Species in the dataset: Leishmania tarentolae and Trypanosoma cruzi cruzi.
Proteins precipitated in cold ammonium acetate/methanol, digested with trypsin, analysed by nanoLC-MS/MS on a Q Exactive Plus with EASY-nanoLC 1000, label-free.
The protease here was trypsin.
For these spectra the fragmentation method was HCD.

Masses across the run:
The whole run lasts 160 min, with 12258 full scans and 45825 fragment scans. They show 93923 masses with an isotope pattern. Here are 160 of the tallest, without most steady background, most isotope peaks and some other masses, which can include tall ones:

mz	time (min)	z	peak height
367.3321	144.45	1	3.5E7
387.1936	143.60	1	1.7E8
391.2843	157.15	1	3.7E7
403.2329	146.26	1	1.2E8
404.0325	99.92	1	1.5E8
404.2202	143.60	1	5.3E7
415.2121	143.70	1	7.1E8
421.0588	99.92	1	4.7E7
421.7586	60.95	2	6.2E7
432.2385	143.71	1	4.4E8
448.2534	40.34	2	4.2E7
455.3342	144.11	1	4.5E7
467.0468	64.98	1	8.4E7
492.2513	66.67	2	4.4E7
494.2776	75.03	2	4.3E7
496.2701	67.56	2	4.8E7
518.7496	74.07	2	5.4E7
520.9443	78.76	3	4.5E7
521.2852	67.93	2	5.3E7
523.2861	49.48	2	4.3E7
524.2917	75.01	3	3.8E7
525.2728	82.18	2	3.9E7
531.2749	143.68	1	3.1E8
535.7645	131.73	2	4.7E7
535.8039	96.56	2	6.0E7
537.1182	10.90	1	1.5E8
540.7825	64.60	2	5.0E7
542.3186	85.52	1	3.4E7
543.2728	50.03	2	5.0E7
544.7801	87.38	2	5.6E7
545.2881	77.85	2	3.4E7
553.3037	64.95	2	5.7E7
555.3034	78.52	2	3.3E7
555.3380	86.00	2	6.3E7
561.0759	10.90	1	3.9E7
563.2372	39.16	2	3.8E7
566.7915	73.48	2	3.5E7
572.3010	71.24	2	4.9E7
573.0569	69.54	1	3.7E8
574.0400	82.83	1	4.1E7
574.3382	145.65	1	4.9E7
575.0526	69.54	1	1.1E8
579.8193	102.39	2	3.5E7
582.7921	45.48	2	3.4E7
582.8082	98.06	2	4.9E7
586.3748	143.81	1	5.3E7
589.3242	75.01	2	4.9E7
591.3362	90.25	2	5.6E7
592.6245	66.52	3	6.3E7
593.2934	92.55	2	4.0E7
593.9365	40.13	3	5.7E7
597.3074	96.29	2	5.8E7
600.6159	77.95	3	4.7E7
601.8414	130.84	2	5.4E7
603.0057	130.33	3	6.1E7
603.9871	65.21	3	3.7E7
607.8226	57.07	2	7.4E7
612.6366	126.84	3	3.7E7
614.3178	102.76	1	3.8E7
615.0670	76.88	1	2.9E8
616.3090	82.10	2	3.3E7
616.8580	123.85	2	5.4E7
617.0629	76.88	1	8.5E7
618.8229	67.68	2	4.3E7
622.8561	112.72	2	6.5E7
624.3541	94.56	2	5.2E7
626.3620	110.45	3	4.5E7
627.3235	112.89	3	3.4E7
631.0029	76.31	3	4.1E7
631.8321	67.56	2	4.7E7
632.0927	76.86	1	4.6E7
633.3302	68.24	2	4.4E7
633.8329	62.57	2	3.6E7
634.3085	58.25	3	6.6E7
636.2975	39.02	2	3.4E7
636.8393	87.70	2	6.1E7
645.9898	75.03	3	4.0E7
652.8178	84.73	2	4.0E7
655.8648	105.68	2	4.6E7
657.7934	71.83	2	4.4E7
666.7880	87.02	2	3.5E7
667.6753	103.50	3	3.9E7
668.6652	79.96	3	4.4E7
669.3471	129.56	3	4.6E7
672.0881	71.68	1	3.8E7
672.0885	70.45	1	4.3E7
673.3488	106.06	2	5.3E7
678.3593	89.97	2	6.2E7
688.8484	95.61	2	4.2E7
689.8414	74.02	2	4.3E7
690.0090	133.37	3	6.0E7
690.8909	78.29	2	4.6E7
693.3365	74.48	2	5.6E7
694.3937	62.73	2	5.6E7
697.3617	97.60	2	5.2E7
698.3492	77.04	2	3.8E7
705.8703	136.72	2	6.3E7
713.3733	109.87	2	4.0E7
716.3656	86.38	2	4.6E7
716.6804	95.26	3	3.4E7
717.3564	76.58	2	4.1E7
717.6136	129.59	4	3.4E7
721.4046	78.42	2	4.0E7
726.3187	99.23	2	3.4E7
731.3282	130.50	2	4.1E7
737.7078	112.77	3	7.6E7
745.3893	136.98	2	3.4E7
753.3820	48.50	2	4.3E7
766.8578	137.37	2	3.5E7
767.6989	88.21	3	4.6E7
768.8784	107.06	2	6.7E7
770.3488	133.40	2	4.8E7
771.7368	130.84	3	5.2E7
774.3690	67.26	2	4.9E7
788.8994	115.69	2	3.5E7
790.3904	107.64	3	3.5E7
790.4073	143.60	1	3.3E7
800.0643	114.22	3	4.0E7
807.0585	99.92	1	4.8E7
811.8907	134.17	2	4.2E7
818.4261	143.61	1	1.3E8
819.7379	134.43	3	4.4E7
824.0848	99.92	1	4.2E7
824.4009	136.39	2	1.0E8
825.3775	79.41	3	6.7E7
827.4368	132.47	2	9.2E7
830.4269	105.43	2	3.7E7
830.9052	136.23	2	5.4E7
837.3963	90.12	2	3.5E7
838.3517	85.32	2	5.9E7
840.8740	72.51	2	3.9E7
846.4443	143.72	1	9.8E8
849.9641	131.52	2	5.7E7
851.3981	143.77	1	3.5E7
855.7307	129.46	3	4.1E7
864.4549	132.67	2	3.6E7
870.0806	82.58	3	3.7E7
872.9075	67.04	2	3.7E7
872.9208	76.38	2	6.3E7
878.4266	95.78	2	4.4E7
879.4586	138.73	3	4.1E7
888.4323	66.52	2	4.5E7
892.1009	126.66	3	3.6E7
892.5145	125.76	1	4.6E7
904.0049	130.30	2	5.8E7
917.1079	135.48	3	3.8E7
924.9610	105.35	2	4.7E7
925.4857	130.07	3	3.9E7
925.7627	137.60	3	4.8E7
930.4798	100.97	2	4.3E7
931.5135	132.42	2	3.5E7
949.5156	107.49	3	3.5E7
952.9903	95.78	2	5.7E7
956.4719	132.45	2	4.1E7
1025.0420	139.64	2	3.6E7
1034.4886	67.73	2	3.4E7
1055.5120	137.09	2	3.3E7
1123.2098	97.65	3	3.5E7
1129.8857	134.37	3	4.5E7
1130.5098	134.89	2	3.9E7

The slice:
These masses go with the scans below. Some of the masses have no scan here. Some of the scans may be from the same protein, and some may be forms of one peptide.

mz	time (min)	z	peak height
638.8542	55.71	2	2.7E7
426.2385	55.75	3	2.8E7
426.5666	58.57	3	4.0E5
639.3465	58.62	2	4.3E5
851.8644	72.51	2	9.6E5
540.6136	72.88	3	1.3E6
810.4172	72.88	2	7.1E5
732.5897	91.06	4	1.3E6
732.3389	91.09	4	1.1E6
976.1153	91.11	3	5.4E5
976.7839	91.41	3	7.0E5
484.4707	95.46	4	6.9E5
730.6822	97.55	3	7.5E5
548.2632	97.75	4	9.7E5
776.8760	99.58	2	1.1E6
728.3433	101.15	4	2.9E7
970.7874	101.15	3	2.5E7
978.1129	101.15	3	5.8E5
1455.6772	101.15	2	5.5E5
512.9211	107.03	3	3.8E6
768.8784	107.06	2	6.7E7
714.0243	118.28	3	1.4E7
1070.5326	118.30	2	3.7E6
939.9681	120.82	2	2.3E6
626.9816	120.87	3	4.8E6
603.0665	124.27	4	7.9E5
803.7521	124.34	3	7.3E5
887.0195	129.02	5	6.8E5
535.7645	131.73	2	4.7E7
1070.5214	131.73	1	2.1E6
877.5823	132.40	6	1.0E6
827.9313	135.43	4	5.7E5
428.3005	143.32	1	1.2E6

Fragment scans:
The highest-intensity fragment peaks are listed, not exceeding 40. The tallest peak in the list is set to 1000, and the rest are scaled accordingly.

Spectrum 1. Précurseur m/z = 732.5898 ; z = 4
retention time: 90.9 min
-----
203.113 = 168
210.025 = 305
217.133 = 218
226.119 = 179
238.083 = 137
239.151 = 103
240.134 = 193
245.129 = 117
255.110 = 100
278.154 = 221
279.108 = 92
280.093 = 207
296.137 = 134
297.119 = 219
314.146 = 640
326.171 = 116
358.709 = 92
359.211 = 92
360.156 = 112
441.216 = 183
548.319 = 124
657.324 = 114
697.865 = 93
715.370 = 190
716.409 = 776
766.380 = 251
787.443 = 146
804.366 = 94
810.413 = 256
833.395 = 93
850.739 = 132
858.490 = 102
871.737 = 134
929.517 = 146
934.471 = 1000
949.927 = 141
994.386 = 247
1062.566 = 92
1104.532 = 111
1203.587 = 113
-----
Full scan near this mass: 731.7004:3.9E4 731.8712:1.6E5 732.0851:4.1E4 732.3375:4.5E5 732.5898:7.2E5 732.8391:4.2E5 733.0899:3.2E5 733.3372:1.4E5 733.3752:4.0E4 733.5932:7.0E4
Interpretation: NAQPFDM(+15.99)EDKDPQGFQKPAPEVYMK picked at isotope +1
Match confidence: 0.90
Labelled peaks: y2 at 278.154, y3 at 441.216, y6 at 766.380, y8 at 934.471, y9 at 1062.566, y12^2 at 697.865, y14^2 at 810.413, y22^3 at 871.737, b3 at 314.146, b3-18 at 296.137, b3-17 at 297.119, internal PF-28 at 217.133, internal QP at 226.119, internal PF at 245.129, internal PEV at 326.171, internal PFD at 360.156, internal PAPEVY at 657.324

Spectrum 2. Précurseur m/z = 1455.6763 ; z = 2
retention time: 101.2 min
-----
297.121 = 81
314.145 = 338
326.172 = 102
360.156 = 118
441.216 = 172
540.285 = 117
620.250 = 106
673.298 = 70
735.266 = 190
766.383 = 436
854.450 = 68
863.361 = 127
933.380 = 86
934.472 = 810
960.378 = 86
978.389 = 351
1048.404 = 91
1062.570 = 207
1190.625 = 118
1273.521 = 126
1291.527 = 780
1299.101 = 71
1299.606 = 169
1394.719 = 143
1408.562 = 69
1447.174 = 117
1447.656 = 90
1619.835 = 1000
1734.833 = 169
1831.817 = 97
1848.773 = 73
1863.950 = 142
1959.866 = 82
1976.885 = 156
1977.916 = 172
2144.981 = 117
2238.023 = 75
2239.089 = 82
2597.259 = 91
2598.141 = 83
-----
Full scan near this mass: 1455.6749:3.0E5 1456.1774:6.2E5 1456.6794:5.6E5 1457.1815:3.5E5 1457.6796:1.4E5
Interpretation: NAQPFDMEDKDPQGFQKPAPEVYMK
Match confidence: 0.99
Labelled peaks: y3 at 441.216, y4 at 540.285, y6 at 766.383, y8 at 934.472, y9 at 1062.570, y10 at 1190.625, y12 at 1394.719, y14 at 1619.835, y15 at 1734.833, y19 at 2238.023, y22^2 at 1299.101, b3 at 314.145, b6 at 673.298, b8 at 933.380, b9 at 1048.404, b11 at 1291.527, b16 at 1848.773, b17 at 1976.885, b19 at 2144.981, b3-17 at 297.121, b11-18 at 1273.521, b17-17 at 1959.866, p-17^2 at 1447.174, internal PEV at 326.172, internal PFD at 360.156, internal PFDMED at 735.266, y22^2 13C at 1299.606

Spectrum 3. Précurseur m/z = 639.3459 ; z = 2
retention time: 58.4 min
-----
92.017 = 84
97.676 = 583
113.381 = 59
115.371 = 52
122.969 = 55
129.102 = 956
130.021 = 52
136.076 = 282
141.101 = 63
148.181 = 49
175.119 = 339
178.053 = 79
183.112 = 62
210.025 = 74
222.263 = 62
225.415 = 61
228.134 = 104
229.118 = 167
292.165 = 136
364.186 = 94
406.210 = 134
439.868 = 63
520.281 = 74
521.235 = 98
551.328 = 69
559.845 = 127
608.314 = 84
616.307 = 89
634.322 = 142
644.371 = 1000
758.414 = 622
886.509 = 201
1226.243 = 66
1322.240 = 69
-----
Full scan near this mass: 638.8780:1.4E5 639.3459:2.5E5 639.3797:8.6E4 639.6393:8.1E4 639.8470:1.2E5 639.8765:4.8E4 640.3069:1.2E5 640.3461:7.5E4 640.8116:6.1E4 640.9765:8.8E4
Interpretation: LN(+0.98)YKNPATISR
Match confidence: 0.95
Labelled peaks: y1 at 175.119, y6 at 644.371, y7 at 758.414, y8 at 886.509, b2 at 229.118, b4 at 520.281, b5 at 634.322, b5-18 at 616.307, a3 at 364.186, internal YK at 292.165, internal YKN at 406.210, internal N(+0.98)YKN at 521.235, immonium Y at 136.076

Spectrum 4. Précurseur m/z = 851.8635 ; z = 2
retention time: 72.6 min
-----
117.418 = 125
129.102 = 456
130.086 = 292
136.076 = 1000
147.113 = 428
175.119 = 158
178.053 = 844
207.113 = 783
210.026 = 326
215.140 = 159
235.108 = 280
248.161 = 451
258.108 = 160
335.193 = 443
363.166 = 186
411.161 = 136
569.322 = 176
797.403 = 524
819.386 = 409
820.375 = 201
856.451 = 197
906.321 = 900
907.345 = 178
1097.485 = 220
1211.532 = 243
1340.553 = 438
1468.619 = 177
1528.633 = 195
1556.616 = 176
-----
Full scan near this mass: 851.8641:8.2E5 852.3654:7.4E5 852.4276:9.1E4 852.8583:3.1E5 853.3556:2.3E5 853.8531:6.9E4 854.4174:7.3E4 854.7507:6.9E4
Interpretation: AYQENYDPTTYSTK plus a sodium ion in place of a proton (+21.982 Da), site not determined
Match confidence: 0.90
Labelled peaks: y1 at 147.113, y2 at 248.161, y3 at 335.193, y7 at 797.403, y9 at 1097.485, y11 at 1340.553, y12 at 1468.619, b2 at 235.108, b3 at 363.166, b7 at 906.321, b13 at 1556.616, y1-18 at 129.102, y1-17 at 130.086, a2 at 207.113, internal QE at 258.108, immonium Y at 136.076

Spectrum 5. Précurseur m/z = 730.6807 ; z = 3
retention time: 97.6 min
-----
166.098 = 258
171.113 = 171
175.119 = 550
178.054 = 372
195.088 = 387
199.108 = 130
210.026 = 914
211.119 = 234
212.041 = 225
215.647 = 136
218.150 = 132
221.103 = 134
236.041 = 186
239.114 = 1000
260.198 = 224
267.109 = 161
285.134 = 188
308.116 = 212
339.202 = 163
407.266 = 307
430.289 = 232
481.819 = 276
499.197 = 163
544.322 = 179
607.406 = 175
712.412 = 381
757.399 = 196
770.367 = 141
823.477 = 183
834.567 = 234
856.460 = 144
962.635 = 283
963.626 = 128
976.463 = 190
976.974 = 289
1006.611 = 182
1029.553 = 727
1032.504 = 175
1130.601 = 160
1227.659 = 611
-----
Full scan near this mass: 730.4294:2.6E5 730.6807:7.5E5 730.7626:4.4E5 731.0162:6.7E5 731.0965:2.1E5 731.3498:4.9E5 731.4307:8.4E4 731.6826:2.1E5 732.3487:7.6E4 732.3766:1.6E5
Interpretation: HTMEHFAYNWVQTDRVR
Match confidence: 0.90
Labelled peaks: y1 at 175.119, y3 at 430.289, y3^2 at 215.647, y15^2 at 976.463, b2 at 239.114, b4 at 499.197, y6-17 at 757.399, y7-17 at 856.460, b2-18 at 221.103, a2 at 211.119
Likely interfering peptide: RRVIVPIQPTPGYPAHFIK [z=3] - y2 at 260.198, y3 at 407.266, y4 at 544.322, y6 at 712.412, b7 at 834.567, y9 at 1029.553, y10 at 1130.601, y11 at 1227.659

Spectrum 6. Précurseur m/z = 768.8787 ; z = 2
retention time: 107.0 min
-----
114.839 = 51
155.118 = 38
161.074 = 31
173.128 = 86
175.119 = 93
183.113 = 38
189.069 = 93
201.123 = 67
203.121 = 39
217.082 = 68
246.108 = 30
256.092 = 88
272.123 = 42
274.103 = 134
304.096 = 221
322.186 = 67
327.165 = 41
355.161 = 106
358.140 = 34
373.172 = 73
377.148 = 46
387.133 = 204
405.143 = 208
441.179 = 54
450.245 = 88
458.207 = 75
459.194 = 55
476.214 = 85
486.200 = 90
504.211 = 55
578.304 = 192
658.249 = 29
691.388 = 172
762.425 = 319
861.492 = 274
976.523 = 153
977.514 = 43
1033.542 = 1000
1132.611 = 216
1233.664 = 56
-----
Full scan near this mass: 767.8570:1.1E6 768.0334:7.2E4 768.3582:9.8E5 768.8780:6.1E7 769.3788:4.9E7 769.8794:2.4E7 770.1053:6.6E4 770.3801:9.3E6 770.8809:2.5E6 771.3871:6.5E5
Interpretation: MGDTVGDVAIQQFR
Match confidence: 0.99
Labelled peaks: y1 at 175.119, y2 at 322.186, y3 at 450.245, y4 at 578.304, y5 at 691.388, y6 at 762.425, y7 at 861.492, y8 at 976.523, y9 at 1033.542, y10 at 1132.611, y11 at 1233.664, b2 at 189.069, b3 at 304.096, b4 at 405.143, b5 at 504.211, b4-18 at 387.133, b5-18 at 486.200, b7-18 at 658.249, a2 at 161.074, a4 at 377.148, a5 at 476.214, internal TV-28 at 173.128, internal TV-18 at 183.113, internal TV at 201.123, internal DT at 217.082, internal GDT-18 at 256.092, internal VGD at 272.123, internal GDT at 274.103, internal GDTV at 373.172

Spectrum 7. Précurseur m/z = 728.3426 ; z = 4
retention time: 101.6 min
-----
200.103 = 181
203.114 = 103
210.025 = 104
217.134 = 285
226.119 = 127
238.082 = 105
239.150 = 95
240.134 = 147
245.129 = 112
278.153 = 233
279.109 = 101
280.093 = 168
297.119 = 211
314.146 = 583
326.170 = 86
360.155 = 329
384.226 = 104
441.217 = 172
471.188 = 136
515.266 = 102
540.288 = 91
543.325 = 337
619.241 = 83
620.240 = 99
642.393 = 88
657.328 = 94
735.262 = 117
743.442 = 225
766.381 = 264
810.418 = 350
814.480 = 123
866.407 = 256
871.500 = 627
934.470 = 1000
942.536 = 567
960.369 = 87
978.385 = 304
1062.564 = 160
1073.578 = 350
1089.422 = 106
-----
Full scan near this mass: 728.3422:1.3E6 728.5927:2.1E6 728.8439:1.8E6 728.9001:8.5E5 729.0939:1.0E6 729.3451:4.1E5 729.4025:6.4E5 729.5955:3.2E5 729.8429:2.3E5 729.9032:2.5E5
Same neutral mass as scan 2, at another charge and at about the same time. The peaks in common include that scan's b3, y3, y4, y6, y8 and y9.
Interpretation: NAQPFDMEDKDPQGFQKPAPEVYMK
Match confidence: 0.90
Labelled peaks: y2 at 278.153, y3 at 441.217, y4 at 540.288, y6 at 766.381, y8 at 934.470, y9 at 1062.564, y14^2 at 810.418, y22^3 at 866.407, b3 at 314.146, b3-17 at 297.119, internal PEV at 326.170, internal PFD at 360.155, internal PFDME at 620.240, internal PAPEVY at 657.328, internal PFDMED at 735.262

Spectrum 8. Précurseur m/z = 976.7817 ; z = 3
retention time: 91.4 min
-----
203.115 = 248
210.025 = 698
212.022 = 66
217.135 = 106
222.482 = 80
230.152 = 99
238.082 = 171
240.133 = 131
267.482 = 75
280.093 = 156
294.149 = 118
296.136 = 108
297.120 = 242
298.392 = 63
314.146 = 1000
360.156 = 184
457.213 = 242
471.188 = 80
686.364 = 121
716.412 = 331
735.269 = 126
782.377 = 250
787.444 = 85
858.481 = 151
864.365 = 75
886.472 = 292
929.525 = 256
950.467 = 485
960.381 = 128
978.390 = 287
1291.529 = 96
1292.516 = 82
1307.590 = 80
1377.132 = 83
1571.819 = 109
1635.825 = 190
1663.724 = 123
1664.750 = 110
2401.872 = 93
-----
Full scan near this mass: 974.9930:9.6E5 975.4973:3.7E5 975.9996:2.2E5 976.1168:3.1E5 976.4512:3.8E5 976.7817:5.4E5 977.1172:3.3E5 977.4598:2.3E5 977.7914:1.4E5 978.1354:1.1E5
Interpretation: NAQPFDMEDKDPQGFQKPAPEVYM(+15.99)K picked at isotope +2
Match confidence: 0.35
Could also be: NAQPFDMEDKDPQGFQ(+0.98)KPAPEVYM(+15.99)K picked at isotope +1 (confidence 0.30); NAQPFDMEDKDPQ(+0.98)GFQKPAPEVYM(+15.99)K picked at isotope +1 (confidence 0.25)
Labelled peaks (top candidate): y2 at 294.149, y3 at 457.213, y6 at 782.377, y8 at 950.467, y14 at 1635.825, b3 at 314.146, b11 at 1291.529, y2-64 at 230.152, y8-64 at 886.472, y14-64 at 1571.819, b3-18 at 296.136, b3-17 at 297.120, internal PFD at 360.156, internal PQGFQK at 686.364, internal PFDMED at 735.269

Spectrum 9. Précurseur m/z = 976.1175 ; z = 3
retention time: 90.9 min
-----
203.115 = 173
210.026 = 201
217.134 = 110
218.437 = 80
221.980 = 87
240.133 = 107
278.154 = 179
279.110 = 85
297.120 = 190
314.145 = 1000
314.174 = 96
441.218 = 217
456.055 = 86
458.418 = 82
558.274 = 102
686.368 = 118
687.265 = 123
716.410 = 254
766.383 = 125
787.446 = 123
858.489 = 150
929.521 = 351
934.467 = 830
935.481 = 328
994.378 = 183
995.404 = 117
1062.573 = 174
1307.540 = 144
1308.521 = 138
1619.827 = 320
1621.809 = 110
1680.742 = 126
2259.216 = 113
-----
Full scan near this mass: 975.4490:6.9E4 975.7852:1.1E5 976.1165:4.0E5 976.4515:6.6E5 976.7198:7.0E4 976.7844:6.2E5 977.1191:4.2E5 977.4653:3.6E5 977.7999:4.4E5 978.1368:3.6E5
Compared with scan 7, the neutral mass is about 15.99 Da heavier. The peaks in common include that scan's b3, y2, y3, y6, y8 and y9.
Interpretation: NAQPFDM(+15.99)EDKDPQGFQKPAPEVYMK
Match confidence: 0.90
Labelled peaks: y2 at 278.154, y3 at 441.218, y6 at 766.383, y8 at 934.467, y9 at 1062.573, y14 at 1619.827, b3 at 314.145, b5 at 558.274, b11 at 1307.540, b3-17 at 297.120, internal PQGFQK at 686.368

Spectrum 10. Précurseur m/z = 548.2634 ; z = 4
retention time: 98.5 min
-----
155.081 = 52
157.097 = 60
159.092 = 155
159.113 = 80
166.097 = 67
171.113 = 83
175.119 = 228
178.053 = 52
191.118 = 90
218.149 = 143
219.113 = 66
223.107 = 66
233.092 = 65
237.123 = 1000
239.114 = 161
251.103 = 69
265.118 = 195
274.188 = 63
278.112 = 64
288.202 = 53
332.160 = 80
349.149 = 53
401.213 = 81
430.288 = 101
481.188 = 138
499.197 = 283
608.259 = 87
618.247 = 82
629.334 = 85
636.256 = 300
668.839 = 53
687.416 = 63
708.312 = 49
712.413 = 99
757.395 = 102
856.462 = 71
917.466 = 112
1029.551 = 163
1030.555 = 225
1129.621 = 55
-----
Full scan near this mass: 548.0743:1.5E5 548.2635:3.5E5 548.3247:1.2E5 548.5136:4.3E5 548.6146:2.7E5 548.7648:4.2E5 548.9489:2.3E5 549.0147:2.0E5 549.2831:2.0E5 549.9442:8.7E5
The same neutral mass as scan 5, at another charge. The peaks in common include scan 5's b2, b4, y1 and y3.
Interpretation: HTMEHFAYNWVQTDRVR
Match confidence: 0.90
Labelled peaks: y1 at 175.119, y2 at 274.188, y3 at 430.288, y10^2 at 668.839, b2 at 239.114, b4 at 499.197, b5 at 636.256, y5-17 at 629.334, y6-17 at 757.395, y7-17 at 856.462, b4-18 at 481.188, b5-18 at 618.247, a5 at 608.259, internal AYN at 349.149, immonium W at 159.092
Likely interfering peptide: TYYSVLDDARIEAK [z=3] - y2 at 218.149, b2 at 265.118, y6 at 687.416, y8 at 917.466, y9 at 1030.555, y10 at 1129.621

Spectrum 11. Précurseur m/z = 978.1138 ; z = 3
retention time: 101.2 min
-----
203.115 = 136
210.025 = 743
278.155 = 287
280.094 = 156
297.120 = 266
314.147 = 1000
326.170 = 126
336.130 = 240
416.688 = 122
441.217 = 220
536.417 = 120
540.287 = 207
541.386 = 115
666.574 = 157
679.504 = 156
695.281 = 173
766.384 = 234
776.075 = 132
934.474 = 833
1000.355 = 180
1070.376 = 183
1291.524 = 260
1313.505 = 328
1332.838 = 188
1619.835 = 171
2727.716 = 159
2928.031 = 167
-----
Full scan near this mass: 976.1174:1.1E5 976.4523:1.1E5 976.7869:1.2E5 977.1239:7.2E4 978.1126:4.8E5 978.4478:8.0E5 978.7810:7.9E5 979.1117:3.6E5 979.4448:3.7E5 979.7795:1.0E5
Interpretation: NAQPFDMEDKDPQGFQKPAPEVYMK and a sodium ion in place of a proton (+21.982 Da), position not fixed by the fragments
Match confidence: 0.40
Labelled peaks: y2 at 278.155, y3 at 441.217, y4 at 540.287, y6 at 766.384, y8 at 934.474, y14 at 1619.835, b3 at 314.147, b6 at 695.281, b9 at 1070.376, b11 at 1313.505, b3-17 at 297.120, internal PEV at 326.170

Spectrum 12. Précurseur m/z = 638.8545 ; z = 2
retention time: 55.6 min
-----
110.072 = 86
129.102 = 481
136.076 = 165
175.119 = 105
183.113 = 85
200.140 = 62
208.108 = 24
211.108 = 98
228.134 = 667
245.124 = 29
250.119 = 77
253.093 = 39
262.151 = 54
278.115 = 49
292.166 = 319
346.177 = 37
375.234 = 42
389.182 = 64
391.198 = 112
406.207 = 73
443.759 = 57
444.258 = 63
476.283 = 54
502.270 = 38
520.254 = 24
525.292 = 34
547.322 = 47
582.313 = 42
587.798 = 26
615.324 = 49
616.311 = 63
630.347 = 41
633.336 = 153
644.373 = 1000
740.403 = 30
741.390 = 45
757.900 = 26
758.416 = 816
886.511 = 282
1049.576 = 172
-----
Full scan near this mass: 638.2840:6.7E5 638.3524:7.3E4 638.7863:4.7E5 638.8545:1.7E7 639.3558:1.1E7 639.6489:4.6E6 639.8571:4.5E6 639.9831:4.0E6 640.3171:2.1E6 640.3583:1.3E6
Relative to scan 3, the neutral mass is about 0.98 Da lighter. Recurring here: that scan's y1, y6, y7 and y8. Moved by the same mass: scan 3's b2 to 228.134, b5 to 633.336.
Interpretation: LNYKNPATISR
Match confidence: 0.99
Labelled peaks: y1 at 175.119, y2 at 262.151, y3 at 375.234, y4 at 476.283, y5 at 547.322, y6 at 644.373, y7 at 758.416, y8 at 886.511, y8^2 at 443.759, y9 at 1049.576, y9^2 at 525.292, y10^2 at 582.313, b2 at 228.134, b3 at 391.198, b5 at 633.336, y2-17 at 245.124, y7-18 at 740.403, y7-17 at 741.390, b2-17 at 211.108, b4-17 at 502.270, b5-18 at 615.324, b5-17 at 616.311, a2 at 200.140, p-17^2 at 630.347, internal NY-28 at 250.119, internal NY at 278.115, internal YK at 292.166, internal NYK at 406.207, internal NYKN at 520.254, immonium Y at 136.076, y8^2 13C at 444.258

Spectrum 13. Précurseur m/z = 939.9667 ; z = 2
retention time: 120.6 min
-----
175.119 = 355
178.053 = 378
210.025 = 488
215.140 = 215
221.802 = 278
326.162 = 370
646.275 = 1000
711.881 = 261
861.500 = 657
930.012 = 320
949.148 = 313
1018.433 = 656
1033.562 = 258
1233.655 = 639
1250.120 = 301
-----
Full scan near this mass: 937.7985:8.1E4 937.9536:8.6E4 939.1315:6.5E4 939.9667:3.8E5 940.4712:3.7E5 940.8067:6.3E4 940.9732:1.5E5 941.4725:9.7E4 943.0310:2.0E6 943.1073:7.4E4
Against scan 6, this peptide measures about 342.18 Da heavier. The peaks in common include scan 6's y1, y7, y9 and y11. Moved by the same mass: that scan's b3 to 646.275 (b5 here).
Interpretation: WRMGDTVGDVAIQQFR
Match confidence: 0.90
Labelled peaks: y1 at 175.119, y7 at 861.500, y9 at 1033.562, y11 at 1233.655, b5 at 646.275, b9 at 1018.433, b2-17 at 326.162

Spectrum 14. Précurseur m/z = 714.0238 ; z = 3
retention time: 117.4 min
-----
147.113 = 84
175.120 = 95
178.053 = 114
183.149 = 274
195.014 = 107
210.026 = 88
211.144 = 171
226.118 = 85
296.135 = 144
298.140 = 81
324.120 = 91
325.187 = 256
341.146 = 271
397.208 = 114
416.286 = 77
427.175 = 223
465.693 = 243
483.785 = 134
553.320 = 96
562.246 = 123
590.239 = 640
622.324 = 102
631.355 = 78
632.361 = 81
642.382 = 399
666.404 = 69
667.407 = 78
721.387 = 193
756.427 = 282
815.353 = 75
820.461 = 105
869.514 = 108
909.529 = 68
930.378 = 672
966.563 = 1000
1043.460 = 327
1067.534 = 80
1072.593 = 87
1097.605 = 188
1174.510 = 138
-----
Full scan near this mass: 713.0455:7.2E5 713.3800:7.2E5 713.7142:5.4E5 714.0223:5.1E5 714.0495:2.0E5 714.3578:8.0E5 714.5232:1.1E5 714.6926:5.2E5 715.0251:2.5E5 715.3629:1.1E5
Interpretation: TGHMYPQDIMPLNPEAVVK
Match confidence: 0.99
Labelled peaks: y1 at 147.113, y4 at 416.286, y6 at 642.382, y7 at 756.427, y8 at 869.514, y9 at 966.563, y9^2 at 483.785, y10 at 1097.605, b3 at 296.135, b4 at 427.175, b5 at 590.239, b7 at 815.353, b8 at 930.378, b8^2 at 465.693, b9 at 1043.460, b10 at 1174.510, a5 at 562.246, internal PL-28 at 183.149, internal PL at 211.144, internal PQ at 226.118, internal PEA at 298.140, internal PLN at 325.187, internal PQD at 341.146, internal PEAV at 397.208, internal PLNPEA at 622.324

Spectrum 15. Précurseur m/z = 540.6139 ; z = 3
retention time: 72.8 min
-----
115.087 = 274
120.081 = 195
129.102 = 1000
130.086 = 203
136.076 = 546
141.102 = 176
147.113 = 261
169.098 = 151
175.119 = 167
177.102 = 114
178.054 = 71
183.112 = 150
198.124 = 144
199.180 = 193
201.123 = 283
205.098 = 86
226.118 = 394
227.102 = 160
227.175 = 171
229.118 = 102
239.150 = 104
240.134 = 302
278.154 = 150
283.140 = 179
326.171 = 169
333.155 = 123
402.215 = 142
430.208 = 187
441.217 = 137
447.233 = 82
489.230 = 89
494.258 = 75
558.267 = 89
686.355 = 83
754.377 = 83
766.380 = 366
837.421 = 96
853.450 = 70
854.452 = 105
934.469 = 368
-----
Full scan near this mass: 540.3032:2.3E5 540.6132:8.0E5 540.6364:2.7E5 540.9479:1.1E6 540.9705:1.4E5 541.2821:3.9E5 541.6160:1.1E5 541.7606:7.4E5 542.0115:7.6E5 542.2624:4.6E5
Relative to scan 2, this peptide measures about 1290.52 Da lighter. The peaks in common include scan 2's y3, y6 and y8. Shifted by that mass: scan 2's b16 to 558.267 (b5 here), b17 to 686.355 (b6 here), b19 to 854.452 (b8 here).
Interpretation: PQGFQKPAPEVYMK
Match confidence: 0.99
Labelled peaks: y1 at 147.113, y2 at 278.154, y3 at 441.217, y6 at 766.380, y7 at 837.421, y8 at 934.469, b2 at 226.118, b3 at 283.140, b4 at 430.208, b5 at 558.267, b6 at 686.355, b8 at 854.452, y1-18 at 129.102, y1-17 at 130.086, a2 at 198.124, a4 at 402.215, internal PA-28 at 141.102, internal PA at 169.098, internal GF-28 at 177.102, internal EV-28 at 201.123, internal GF at 205.098, internal PE at 227.102, internal EV at 229.118, internal PEV at 326.171, internal QGF at 333.155, internal PAPEV at 494.258, immonium F at 120.081, immonium Y at 136.076

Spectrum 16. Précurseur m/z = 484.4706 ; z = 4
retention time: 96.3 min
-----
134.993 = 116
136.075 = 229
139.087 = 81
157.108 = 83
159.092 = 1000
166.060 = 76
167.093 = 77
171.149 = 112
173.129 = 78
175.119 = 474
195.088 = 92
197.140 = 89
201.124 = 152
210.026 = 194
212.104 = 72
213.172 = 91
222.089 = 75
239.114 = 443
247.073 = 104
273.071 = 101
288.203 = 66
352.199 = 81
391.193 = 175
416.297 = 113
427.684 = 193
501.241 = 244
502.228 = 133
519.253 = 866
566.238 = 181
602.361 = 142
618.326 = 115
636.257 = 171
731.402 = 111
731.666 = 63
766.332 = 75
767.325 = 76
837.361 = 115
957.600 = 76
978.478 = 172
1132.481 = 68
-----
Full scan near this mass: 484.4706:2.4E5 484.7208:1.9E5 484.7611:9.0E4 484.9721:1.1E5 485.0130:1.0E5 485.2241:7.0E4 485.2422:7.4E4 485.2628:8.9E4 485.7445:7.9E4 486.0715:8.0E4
Compared with scan 10, the neutral mass is about 255.17 Da lighter. Recurring here: scan 10's b2, b5 and y1.
Interpretation: HTMEHFAYNWVQTDR
Match confidence: 0.99
Labelled peaks: y1 at 175.119, y3 at 391.193, y4 at 519.253, y5 at 618.326, b2 at 239.114, b5 at 636.257, b7^2 at 427.684, b9^2 at 566.238, y1-18 at 157.108, y4-18 at 501.241, y4-17 at 502.228, immonium Y at 136.075, immonium W at 159.092
Likely interfering peptide: THLSGPLRDEVEDALRK [z=4] - b3 at 352.199, y3 at 416.297, y5 at 602.361, y6 at 731.402

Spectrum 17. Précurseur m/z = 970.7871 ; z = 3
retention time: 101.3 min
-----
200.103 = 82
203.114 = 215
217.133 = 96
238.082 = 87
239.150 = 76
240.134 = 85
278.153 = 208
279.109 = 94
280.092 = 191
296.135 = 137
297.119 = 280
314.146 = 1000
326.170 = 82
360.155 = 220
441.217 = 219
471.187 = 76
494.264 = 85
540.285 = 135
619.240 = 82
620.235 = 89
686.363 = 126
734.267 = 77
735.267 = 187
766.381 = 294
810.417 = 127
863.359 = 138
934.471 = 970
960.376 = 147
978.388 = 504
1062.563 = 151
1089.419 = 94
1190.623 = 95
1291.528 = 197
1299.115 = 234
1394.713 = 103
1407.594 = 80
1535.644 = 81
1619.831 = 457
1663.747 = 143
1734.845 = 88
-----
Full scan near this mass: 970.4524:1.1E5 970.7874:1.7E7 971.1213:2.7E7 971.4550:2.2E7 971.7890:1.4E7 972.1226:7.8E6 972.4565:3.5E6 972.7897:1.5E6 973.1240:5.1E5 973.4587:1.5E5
The same neutral mass as scan 2, at another charge and at about the same time. Recurring here: that scan's y6, y8, y9, y10, y12, y14, y15 and y22^2.
Interpretation: NAQPFDMEDKDPQGFQKPAPEVYMK
Match confidence: 0.90
Labelled peaks: y2 at 278.153, y3 at 441.217, y4 at 540.285, y6 at 766.381, y8 at 934.471, y9 at 1062.563, y10 at 1190.623, y12 at 1394.713, y14 at 1619.831, y14^2 at 810.417, y15 at 1734.845, y22^2 at 1299.115, b3 at 314.146, b11 at 1291.528, b3-18 at 296.135, b3-17 at 297.119, internal AQ at 200.103, internal PEV at 326.170, internal PFD at 360.155, internal PAPEV at 494.264, internal PFDME at 620.235, internal PQGFQK at 686.363, internal PFDMED at 735.267

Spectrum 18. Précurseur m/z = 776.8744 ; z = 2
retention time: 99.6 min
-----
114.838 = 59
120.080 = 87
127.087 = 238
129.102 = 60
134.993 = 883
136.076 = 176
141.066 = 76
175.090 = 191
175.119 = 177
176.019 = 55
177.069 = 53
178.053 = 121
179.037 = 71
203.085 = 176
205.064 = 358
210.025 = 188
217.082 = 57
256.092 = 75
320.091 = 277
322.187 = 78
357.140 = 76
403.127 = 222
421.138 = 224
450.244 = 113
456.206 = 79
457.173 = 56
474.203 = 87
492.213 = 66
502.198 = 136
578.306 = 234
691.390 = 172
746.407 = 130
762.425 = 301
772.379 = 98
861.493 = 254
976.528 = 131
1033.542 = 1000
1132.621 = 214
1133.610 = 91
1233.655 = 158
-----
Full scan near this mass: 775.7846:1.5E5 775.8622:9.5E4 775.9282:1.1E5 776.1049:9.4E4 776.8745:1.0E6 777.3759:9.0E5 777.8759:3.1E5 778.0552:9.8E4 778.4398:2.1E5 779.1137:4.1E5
Relative to scan 6, the neutral mass is about 15.99 Da heavier. The peaks in common include scan 6's y4, y5, y6, y7, y8, y9, y10 and y11. Moved by the same mass: scan 6's b2 to 205.064, b3 to 320.091, b4 to 421.138.
Interpretation: M(+15.99)GDTVGDVAIQQFR
Match confidence: 0.99
Labelled peaks: y1 at 175.119, y2 at 322.187, y3 at 450.244, y4 at 578.306, y5 at 691.390, y6 at 762.425, y7 at 861.493, y8 at 976.528, y9 at 1033.542, y10 at 1132.621, y11 at 1233.655, b2 at 205.064, b3 at 320.091, b4 at 421.138, b2-64 at 141.066, b3-64 at 256.092, b4-64 at 357.140, b4-18 at 403.127, b5-64 at 456.206, b5-18 at 502.198, a2 at 177.069, internal DT at 217.082, immonium F at 120.080

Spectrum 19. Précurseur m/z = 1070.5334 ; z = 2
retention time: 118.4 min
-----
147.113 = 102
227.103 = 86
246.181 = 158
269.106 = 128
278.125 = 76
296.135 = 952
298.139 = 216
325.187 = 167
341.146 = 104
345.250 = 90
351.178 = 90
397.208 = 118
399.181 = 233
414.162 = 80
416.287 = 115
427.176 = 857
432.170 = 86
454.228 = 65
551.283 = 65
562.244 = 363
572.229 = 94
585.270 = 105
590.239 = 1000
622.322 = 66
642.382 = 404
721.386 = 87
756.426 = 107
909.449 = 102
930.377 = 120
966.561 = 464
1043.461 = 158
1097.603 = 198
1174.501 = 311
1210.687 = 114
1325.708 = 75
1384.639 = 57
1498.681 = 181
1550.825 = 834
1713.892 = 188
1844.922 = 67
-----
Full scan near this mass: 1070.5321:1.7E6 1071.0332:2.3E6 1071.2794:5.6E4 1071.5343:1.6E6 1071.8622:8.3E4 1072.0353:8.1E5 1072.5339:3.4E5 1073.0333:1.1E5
Same neutral mass as scan 14, at another charge. Recurring here: that scan's b9, b10, y1, y4, y6, y7, y9 and y10.
Interpretation: TGHMYPQDIMPLNPEAVVK
Match confidence: 0.99
Labelled peaks: y1 at 147.113, y2 at 246.181, y3 at 345.250, y4 at 416.287, y6 at 642.382, y7 at 756.426, y9 at 966.561, y10 at 1097.603, y11 at 1210.687, y12 at 1325.708, y14 at 1550.825, y15 at 1713.892, y16 at 1844.922, b3 at 296.135, b4 at 427.176, b5 at 590.239, b8 at 930.377, b9 at 1043.461, b10 at 1174.501, b12 at 1384.639, b13 at 1498.681, b3-18 at 278.125, b5-18 at 572.229, a4 at 399.181, a5 at 562.244, internal PE at 227.103, internal HM at 269.106, internal PEA at 298.139, internal PLN at 325.187, internal PQD at 341.146, internal PEAV at 397.208, internal HMY at 432.170, internal PQDI at 454.228, internal PLNPE at 551.283, internal PQDIM at 585.270, internal PLNPEA at 622.322

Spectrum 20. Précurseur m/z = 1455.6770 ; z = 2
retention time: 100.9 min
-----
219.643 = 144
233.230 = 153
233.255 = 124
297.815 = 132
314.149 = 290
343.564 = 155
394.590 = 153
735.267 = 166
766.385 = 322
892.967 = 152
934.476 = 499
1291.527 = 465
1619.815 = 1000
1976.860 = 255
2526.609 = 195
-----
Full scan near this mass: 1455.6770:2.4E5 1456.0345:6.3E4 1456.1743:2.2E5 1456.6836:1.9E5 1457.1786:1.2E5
The same neutral mass as scan 17, in a different charge state and at about the same time. Shared peaks include scan 17's b3, b11, y6, y8 and y14.
Interpretation: NAQPFDMEDKDPQGFQKPAPEVYMK
Match confidence: 0.60
Labelled peaks: y6 at 766.385, y8 at 934.476, y14 at 1619.815, b3 at 314.149, b11 at 1291.527, b17 at 1976.860, internal PFDMED at 735.267

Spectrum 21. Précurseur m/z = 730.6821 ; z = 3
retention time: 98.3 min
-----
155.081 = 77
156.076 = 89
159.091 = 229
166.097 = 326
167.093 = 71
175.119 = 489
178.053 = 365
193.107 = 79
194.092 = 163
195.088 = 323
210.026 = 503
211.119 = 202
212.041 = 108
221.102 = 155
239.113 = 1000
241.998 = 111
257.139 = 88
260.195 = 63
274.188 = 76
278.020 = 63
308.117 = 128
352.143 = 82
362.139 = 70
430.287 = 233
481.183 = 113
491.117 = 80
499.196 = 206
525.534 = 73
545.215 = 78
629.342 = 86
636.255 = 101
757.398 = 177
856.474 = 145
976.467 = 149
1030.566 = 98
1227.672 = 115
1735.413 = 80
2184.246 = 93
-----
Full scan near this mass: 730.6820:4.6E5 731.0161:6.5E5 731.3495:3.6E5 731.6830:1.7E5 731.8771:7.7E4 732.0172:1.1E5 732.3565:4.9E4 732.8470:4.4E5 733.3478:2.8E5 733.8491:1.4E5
Same neutral mass as scan 10, in a different charge state and at about the same time. Shared peaks include that scan's b2, b4, b5, y1, y2 and y3.
Interpretation: HTMEHFAYNWVQTDRVR
Match confidence: 0.90
Labelled peaks: y1 at 175.119, y2 at 274.188, y3 at 430.287, y15^2 at 976.467, b2 at 239.113, b4 at 499.196, b5 at 636.255, y5-17 at 629.342, y6-17 at 757.398, b2-18 at 221.102, b3-18 at 352.143, b4-18 at 481.183, a2 at 211.119, internal TME at 362.139, internal MEHF at 545.215, immonium W at 159.091

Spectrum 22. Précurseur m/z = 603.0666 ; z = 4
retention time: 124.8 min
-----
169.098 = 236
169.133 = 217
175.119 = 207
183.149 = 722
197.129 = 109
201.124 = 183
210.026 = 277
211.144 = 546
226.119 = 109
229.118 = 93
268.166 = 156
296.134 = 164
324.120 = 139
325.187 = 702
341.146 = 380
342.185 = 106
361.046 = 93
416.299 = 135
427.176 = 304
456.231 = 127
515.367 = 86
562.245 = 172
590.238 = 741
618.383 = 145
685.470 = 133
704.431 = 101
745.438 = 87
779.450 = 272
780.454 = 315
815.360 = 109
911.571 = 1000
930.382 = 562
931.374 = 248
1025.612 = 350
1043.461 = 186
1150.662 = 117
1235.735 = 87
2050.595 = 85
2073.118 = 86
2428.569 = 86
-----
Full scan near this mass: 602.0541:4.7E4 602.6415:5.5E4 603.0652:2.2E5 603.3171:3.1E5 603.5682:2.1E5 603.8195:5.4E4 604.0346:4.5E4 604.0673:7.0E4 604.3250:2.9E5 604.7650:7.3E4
Compared with scan 19, this peptide measures about 269.19 Da heavier. The peaks in common include scan 19's b3, b4, b5, b8 and b9. Moved by the same mass: scan 19's y1 to 416.299 (y3 here), y2 to 515.367 (y4 here), y4 to 685.470 (y6 here), y6 to 911.571 (y8 here), y7 to 1025.612 (y9 here).
Interpretation: TGHMYPQDIMPLNPEAVVKLR
Match confidence: 0.99
Labelled peaks: y1 at 175.119, y3 at 416.299, y4 at 515.367, y6 at 685.470, y8 at 911.571, y9 at 1025.612, y11 at 1235.735, y11^2 at 618.383, b3 at 296.134, b4 at 427.176, b5 at 590.238, b7 at 815.360, b8 at 930.382, b9 at 1043.461, a5 at 562.245, internal PL-28 at 183.149, internal DI-28 at 201.124, internal PL at 211.144, internal PQ at 226.119, internal DI at 229.118, internal PLN at 325.187, internal PQD at 341.146, internal IMP at 342.185, internal MPLN at 456.231

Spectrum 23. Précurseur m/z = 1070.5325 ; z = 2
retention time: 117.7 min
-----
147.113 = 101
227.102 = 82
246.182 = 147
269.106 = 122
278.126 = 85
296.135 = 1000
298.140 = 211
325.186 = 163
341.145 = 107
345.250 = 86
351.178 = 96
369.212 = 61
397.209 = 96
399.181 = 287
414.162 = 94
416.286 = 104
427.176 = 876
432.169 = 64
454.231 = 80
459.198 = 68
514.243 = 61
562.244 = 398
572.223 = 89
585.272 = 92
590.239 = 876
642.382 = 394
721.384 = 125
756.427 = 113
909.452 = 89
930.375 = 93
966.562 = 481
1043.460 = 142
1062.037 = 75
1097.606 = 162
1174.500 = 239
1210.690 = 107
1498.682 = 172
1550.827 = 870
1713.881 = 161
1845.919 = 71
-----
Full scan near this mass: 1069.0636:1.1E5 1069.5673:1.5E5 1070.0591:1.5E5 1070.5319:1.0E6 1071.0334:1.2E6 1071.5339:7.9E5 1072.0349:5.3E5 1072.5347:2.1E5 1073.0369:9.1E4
Same neutral mass as scan 14, in a different charge state and at about the same time. Shared peaks include scan 14's b9, b10, y1, y4, y6, y7, y9 and y10.
Interpretation: TGHMYPQDIMPLNPEAVVK
Match confidence: 0.99
Labelled peaks: y1 at 147.113, y2 at 246.182, y3 at 345.250, y4 at 416.286, y6 at 642.382, y7 at 756.427, y9 at 966.562, y10 at 1097.606, y11 at 1210.690, y14 at 1550.827, y15 at 1713.881, b3 at 296.135, b4 at 427.176, b5 at 590.239, b8 at 930.375, b9 at 1043.460, b10 at 1174.500, b13 at 1498.682, b3-18 at 278.126, b5-18 at 572.223, a4 at 399.181, a5 at 562.244, internal PE at 227.102, internal HM at 269.106, internal PEA at 298.140, internal PLN at 325.186, internal PQD at 341.145, internal PEAV at 397.209, internal HMY at 432.169, internal PQDI at 454.231, internal PQDIM at 585.272

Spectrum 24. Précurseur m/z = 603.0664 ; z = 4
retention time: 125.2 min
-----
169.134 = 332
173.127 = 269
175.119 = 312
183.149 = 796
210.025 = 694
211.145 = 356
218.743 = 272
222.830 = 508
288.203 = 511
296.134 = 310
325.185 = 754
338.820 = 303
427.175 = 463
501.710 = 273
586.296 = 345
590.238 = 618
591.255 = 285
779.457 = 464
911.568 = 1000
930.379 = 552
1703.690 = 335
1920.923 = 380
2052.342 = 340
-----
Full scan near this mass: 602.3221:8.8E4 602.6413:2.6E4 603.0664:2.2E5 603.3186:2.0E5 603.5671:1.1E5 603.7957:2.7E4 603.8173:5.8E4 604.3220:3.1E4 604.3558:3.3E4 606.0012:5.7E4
The same precursor as scan 22 and at about the same time. Recurring here: scan 22's b3, b4, b5, b8, y1 and y8.
Interpretation: TGHMYPQDIMPLNPEAVVKLR
Match confidence: 0.90
Labelled peaks: y1 at 175.119, y2 at 288.203, y8 at 911.568, b3 at 296.134, b4 at 427.175, b5 at 590.238, b8 at 930.379, internal PLN at 325.185

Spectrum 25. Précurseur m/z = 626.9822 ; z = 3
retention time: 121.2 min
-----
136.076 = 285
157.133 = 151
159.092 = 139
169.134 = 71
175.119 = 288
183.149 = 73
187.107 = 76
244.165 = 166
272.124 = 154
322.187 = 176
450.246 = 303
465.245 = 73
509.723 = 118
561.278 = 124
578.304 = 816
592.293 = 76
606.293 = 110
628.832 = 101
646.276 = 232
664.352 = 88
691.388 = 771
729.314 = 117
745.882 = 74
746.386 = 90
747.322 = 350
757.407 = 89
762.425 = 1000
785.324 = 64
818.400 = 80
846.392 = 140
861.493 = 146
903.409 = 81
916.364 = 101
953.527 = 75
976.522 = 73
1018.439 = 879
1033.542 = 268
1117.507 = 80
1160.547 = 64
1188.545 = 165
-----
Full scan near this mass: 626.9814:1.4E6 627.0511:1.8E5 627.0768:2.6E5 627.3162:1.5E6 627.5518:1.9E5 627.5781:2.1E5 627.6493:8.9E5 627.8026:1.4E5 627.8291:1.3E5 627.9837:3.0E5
The same neutral mass as scan 13, in a different charge state. Recurring here: scan 13's b5, b9, y1, y7 and y9.
Interpretation: WRMGDTVGDVAIQQFR
Match confidence: 0.99
Labelled peaks: y1 at 175.119, y2 at 322.187, y3 at 450.246, y4 at 578.304, y5 at 691.388, y6 at 762.425, y7 at 861.493, y8 at 976.522, y9 at 1033.542, b5 at 646.276, b6 at 747.322, b7 at 846.392, b8 at 903.409, b9 at 1018.439, b9^2 at 509.723, b10 at 1117.507, b11 at 1188.545, y4-17 at 561.278, b6-18 at 729.314, a7 at 818.400, a11 at 1160.547, internal VGD at 272.124, immonium W at 159.092

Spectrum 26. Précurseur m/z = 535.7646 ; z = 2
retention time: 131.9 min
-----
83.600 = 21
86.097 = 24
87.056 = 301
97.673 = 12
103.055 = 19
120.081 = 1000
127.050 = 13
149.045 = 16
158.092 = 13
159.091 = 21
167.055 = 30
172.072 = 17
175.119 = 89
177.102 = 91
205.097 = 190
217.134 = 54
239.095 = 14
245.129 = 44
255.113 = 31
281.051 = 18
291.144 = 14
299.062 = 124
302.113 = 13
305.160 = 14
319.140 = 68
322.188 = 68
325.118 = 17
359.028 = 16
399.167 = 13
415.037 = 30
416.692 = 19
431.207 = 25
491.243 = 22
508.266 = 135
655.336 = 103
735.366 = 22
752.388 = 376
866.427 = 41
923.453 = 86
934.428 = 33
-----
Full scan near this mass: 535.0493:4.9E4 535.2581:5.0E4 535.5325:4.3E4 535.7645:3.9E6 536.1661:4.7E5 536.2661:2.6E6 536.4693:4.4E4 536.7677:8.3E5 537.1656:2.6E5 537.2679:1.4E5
Interpretation: FGNPFWFR
Match confidence: 0.99
Labelled peaks: y1 at 175.119, y2 at 322.188, y3 at 508.266, y4 at 655.336, y5 at 752.388, y6 at 866.427, y7 at 923.453, b2 at 205.097, b3 at 319.140, y1-17 at 158.092, y2-17 at 305.160, y3-17 at 491.243, y5-17 at 735.366, b3-17 at 302.113, b4-17 at 399.167, a2 at 177.102, a3 at 291.144, internal GN at 172.072, internal PF-28 at 217.134, internal PF at 245.129, internal PFW at 431.207, immonium N at 87.056, immonium F at 120.081, immonium W at 159.091

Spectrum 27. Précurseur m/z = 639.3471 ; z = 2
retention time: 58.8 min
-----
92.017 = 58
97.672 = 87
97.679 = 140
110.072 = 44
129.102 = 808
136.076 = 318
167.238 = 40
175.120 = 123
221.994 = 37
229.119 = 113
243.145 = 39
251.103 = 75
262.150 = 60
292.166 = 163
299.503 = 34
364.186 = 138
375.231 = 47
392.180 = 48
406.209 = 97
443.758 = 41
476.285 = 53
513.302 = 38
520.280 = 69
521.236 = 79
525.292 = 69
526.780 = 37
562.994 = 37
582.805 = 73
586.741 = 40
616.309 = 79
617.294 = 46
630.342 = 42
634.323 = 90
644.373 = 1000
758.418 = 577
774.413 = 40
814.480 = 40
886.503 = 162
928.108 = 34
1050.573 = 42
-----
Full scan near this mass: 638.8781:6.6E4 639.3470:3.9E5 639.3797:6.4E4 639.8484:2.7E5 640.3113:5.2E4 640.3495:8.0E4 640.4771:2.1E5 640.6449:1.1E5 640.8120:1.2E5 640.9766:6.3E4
Same precursor as scan 3 and at about the same time. Shared peaks include scan 3's b2, b4, b5, y1, y6, y7 and y8.
Interpretation: LN(+0.98)YKNPATISR
Match confidence: 0.99
Labelled peaks: y1 at 175.120, y2 at 262.150, y3 at 375.231, y4 at 476.285, y6 at 644.373, y7 at 758.418, y8 at 886.503, y8^2 at 443.758, y9^2 at 525.292, y10^2 at 582.805, b2 at 229.119, b3 at 392.180, b4 at 520.280, b5 at 634.323, b5-18 at 616.309, b5-17 at 617.294, a3 at 364.186, p-18^2 at 630.342, internal KN at 243.145, internal YK at 292.166, internal YKN at 406.209, internal N(+0.98)YKN at 521.236, immonium Y at 136.076

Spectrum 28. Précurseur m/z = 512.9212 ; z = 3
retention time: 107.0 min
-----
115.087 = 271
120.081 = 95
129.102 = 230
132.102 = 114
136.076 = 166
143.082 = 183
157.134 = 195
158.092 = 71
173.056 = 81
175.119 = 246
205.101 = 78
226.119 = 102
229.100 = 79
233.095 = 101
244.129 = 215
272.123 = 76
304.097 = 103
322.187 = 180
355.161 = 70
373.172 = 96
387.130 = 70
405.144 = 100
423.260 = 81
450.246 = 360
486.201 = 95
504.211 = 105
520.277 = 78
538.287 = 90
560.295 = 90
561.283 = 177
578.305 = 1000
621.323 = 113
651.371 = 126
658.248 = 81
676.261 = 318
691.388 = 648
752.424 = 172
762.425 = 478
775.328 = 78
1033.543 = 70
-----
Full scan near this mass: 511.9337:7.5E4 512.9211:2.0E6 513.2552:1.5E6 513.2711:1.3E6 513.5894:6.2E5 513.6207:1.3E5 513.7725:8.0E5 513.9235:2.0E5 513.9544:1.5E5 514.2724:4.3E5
The same neutral mass as scan 6, at another charge and at about the same time. Shared peaks include that scan's b5, y1, y2, y3, y4, y5, y6 and y9.
Interpretation: MGDTVGDVAIQQFR
Match confidence: 0.99
Labelled peaks: y1 at 175.119, y2 at 322.187, y3 at 450.246, y4 at 578.305, y5 at 691.388, y6 at 762.425, y9 at 1033.543, b3 at 304.097, b4 at 405.144, b5 at 504.211, b7 at 676.261, b8 at 775.328, y1-17 at 158.092, y4-18 at 560.295, y4-17 at 561.283, b4-18 at 387.130, b5-18 at 486.201, b7-18 at 658.248, internal GD at 173.056, internal VGD at 272.123, internal GDTV at 373.172, immonium F at 120.081
Likely interfering peptide: AAMTLDKYL [z=2] - y1 at 132.102, b2 at 143.082, y3 at 423.260, y4 at 538.287, y5 at 651.371, y6 at 752.424

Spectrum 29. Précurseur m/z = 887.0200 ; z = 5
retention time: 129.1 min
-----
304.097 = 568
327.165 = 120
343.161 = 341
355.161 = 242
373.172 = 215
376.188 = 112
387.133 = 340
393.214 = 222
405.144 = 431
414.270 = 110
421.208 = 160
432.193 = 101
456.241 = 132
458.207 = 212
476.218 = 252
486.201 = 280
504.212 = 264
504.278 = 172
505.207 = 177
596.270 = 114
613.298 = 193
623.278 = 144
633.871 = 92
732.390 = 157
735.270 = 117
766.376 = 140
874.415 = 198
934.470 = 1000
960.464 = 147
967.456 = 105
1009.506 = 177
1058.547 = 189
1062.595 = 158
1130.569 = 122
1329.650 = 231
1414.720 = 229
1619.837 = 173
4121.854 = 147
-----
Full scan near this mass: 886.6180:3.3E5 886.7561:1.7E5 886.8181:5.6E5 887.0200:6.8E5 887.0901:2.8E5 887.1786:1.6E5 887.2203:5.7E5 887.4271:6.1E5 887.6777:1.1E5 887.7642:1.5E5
Interpretation: MGDTVGDVAIQQFRN(+0.98)AQPFDMEDKDPQGFQKPAPEVYMK picked at isotope +2
Match confidence: 0.25
Could also be: MGDTVGDVAIQQFRNAQPFDMEDKDPQGFQKPAPEVYMK picked at isotope +3 (confidence 0.10); MGDTVGDVAIQQFRNAQ(+0.98)PFDMEDKDPQGFQKPAPEVYMK picked at isotope +2 (confidence 0.05); MGDTVGDVAIQ(+0.98)QFRNAQPFDMEDKDPQGFQKPAPEVYMK picked at isotope +2 (confidence 0.05)
Labelled peaks (top candidate): y6 at 766.376, y8 at 934.470, y14 at 1619.837, b3 at 304.097, b4 at 405.144, b5 at 504.212, b4-18 at 387.133, b5-18 at 486.201, a5 at 476.218, internal GDVA at 343.161, internal EDK-18 at 355.161, internal EDK at 373.172, internal PFDMED at 735.270

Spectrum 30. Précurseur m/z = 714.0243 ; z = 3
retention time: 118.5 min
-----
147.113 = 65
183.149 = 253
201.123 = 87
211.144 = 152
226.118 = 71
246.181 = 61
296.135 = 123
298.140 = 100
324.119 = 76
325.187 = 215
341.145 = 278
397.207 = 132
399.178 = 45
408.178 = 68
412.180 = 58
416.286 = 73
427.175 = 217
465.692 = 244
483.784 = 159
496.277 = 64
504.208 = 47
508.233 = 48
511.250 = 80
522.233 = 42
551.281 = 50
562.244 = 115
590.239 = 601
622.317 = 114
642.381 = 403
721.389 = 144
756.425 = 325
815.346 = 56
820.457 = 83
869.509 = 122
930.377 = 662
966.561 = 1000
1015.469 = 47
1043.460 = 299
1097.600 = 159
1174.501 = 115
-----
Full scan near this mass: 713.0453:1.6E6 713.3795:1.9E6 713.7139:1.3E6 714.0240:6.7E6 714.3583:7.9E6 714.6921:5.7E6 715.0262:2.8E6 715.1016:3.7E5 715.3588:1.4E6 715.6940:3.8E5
Same neutral mass as scan 23, at another charge. Recurring here: scan 23's b10, y1, y2, y4, y6, y7, y9 and y10.
Interpretation: TGHMYPQDIMPLNPEAVVK
Match confidence: 0.99
Labelled peaks: y1 at 147.113, y2 at 246.181, y4 at 416.286, y6 at 642.381, y7 at 756.425, y8 at 869.509, y9 at 966.561, y9^2 at 483.784, y10 at 1097.600, b3 at 296.135, b4 at 427.175, b5 at 590.239, b7 at 815.346, b7^2 at 408.178, b8 at 930.377, b8^2 at 465.692, b9 at 1043.460, b9^2 at 522.233, b10 at 1174.501, b7-18^2 at 399.178, a5 at 562.244, a9 at 1015.469, internal PL-28 at 183.149, internal PL at 211.144, internal PQ at 226.118, internal PEA at 298.140, internal PLN at 325.187, internal PQD at 341.145, internal PEAV at 397.207, internal NPEA at 412.180, internal PEAVV at 496.277, internal YPQD at 504.208, internal PLNPE at 551.281, internal PLNPEA at 622.317

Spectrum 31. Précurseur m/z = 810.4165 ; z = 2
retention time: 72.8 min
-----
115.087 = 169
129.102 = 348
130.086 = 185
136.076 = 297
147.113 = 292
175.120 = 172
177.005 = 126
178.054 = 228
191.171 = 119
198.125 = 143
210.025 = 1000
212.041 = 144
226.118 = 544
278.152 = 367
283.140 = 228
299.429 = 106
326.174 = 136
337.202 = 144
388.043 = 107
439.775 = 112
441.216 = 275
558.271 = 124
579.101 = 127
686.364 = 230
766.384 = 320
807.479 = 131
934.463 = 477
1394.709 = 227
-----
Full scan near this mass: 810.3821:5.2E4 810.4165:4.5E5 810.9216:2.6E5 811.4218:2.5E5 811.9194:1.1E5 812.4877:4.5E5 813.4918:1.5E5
Same neutral mass as scan 15, in a different charge state and at about the same time. Shared peaks include scan 15's b3, b5, b6, y1, y2, y3, y6 and y8.
Interpretation: PQGFQKPAPEVYMK
Match confidence: 0.99
Labelled peaks: y1 at 147.113, y2 at 278.152, y3 at 441.216, y6 at 766.384, y8 at 934.463, y12 at 1394.709, b2 at 226.118, b3 at 283.140, b5 at 558.271, b6 at 686.364, y1-18 at 129.102, y1-17 at 130.086, a2 at 198.125, immonium Y at 136.076

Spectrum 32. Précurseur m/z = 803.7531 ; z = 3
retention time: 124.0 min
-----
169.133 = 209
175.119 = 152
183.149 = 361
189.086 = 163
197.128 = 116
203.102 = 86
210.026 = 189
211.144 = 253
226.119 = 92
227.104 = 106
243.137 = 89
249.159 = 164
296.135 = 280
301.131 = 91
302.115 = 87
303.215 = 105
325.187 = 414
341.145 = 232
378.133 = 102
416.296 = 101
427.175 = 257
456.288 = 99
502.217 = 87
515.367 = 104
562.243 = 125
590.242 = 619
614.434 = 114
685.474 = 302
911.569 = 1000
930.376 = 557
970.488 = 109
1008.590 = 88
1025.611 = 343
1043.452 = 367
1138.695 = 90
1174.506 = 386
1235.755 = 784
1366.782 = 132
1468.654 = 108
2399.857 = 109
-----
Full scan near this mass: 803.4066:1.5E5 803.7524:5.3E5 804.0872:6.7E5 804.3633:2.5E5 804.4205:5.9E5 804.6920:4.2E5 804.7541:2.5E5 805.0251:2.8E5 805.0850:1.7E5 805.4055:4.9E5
The same neutral mass as scan 22, at another charge. Shared peaks include scan 22's b9, y1, y3, y4, y6, y8, y9 and y11.
Interpretation: TGHMYPQDIMPLNPEAVVKLR
Match confidence: 0.99
Labelled peaks: y1 at 175.119, y3 at 416.296, y4 at 515.367, y5 at 614.434, y6 at 685.474, y8 at 911.569, y8^2 at 456.288, y9 at 1025.611, y10 at 1138.695, y11 at 1235.755, y12 at 1366.782, b3 at 296.135, b4 at 427.175, b5 at 590.242, b8 at 930.376, b9 at 1043.452, b10 at 1174.506, y9-17 at 1008.590, a5 at 562.243, internal PL-28 at 183.149, internal PL at 211.144, internal PQ at 226.119, internal PE at 227.104, internal PLN at 325.187, internal PQD at 341.145

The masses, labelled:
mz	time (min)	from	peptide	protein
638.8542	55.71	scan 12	LNYKNPATISR	Mitochondrial ribosomal protein S18 (A0A640KWC9)
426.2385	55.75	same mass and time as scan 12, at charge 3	LNYKNPATISR	Mitochondrial ribosomal protein S18 (A0A640KWC9)
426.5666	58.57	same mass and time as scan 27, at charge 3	LN(+0.98)YKNPATISR	Mitochondrial ribosomal protein S18 (A0A640KWC9)
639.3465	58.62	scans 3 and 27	LN(+0.98)YKNPATISR	Mitochondrial ribosomal protein S18 (A0A640KWC9)
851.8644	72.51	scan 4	AYQENYDPTTYSTK with a sodium ion in place of a proton (+21.982 Da); the site is not settled	Mitochondrial ribosomal protein S18 (A0A640KWC9)
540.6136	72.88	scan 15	PQGFQKPAPEVYMK	Mitochondrial ribosomal protein S18 (A0A640KWC9)
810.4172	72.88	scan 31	PQGFQKPAPEVYMK	Mitochondrial ribosomal protein S18 (A0A640KWC9)
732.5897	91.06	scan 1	NAQPFDM(+15.99)EDKDPQGFQKPAPEVYMK picked at isotope +1	Mitochondrial ribosomal protein S18 (A0A640KWC9)
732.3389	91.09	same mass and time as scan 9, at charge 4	NAQPFDM(+15.99)EDKDPQGFQKPAPEVYMK	Mitochondrial ribosomal protein S18 (A0A640KWC9)
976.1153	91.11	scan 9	NAQPFDM(+15.99)EDKDPQGFQKPAPEVYMK	Mitochondrial ribosomal protein S18 (A0A640KWC9)
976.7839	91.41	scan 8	NAQPFDMEDKDPQGFQKPAPEVYM(+15.99)K picked at isotope +2 (uncertain)	Mitochondrial ribosomal protein S18 (A0A640KWC9)
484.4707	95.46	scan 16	HTMEHFAYNWVQTDR	Mitochondrial ribosomal protein S18 (A0A640KWC9)
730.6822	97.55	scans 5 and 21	HTMEHFAYNWVQTDRVR	Mitochondrial ribosomal protein S18 (A0A640KWC9)
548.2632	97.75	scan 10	HTMEHFAYNWVQTDRVR	Mitochondrial ribosomal protein S18 (A0A640KWC9)
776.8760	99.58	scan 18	M(+15.99)GDTVGDVAIQQFR	Mitochondrial ribosomal protein S18 (A0A640KWC9)
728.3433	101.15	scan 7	NAQPFDMEDKDPQGFQKPAPEVYMK	Mitochondrial ribosomal protein S18 (A0A640KWC9)
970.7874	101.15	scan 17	NAQPFDMEDKDPQGFQKPAPEVYMK	Mitochondrial ribosomal protein S18 (A0A640KWC9)
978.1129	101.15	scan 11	NAQPFDMEDKDPQGFQKPAPEVYMK + a sodium ion in place of a proton (+21.982 Da) (site open) (only a guess)	Mitochondrial ribosomal protein S18 (A0A640KWC9), if the peptide is right
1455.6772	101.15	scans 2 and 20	NAQPFDMEDKDPQGFQKPAPEVYMK	Mitochondrial ribosomal protein S18 (A0A640KWC9)
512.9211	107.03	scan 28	MGDTVGDVAIQQFR	Mitochondrial ribosomal protein S18 (A0A640KWC9)
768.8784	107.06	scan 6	MGDTVGDVAIQQFR	Mitochondrial ribosomal protein S18 (A0A640KWC9)
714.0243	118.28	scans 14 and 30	TGHMYPQDIMPLNPEAVVK	Mitochondrial ribosomal protein S18 (A0A640KWC9)
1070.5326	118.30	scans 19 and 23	TGHMYPQDIMPLNPEAVVK	Mitochondrial ribosomal protein S18 (A0A640KWC9)
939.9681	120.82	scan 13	WRMGDTVGDVAIQQFR	Mitochondrial ribosomal protein S18 (A0A640KWC9)
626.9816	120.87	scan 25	WRMGDTVGDVAIQQFR	Mitochondrial ribosomal protein S18 (A0A640KWC9)
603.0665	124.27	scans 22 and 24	TGHMYPQDIMPLNPEAVVKLR	Mitochondrial ribosomal protein S18 (A0A640KWC9)
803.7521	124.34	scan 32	TGHMYPQDIMPLNPEAVVKLR	Mitochondrial ribosomal protein S18 (A0A640KWC9)
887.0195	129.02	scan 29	MGDTVGDVAIQQFRN(+0.98)AQPFDMEDKDPQGFQKPAPEVYMK picked at isotope +2 (only a guess)	Mitochondrial ribosomal protein S18 (A0A640KWC9), if the peptide is right
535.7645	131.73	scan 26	FGNPFWFR	Mitochondrial ribosomal protein S18 (A0A640KWC9)
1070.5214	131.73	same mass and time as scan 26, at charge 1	FGNPFWFR	Mitochondrial ribosomal protein S18 (A0A640KWC9)
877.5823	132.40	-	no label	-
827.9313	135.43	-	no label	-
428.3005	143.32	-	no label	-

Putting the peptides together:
- Scans 1, 2, 3, 4, 5, 6, 7, 8, 9, 10, 12, 13, 14, 15, 16, 17, 18, 19, 21, 22, 23, 24, 25, 26, 27, 28, 30, 31 and 32: 11 peptides of Mitochondrial ribosomal protein S18 (LtaPh_3623400, A0A640KWC9). These scans cover residues 88-139, 144-164, 179-186 and 194-224 of its 325 residues. Scans 11, 20 and 29 may belong here too.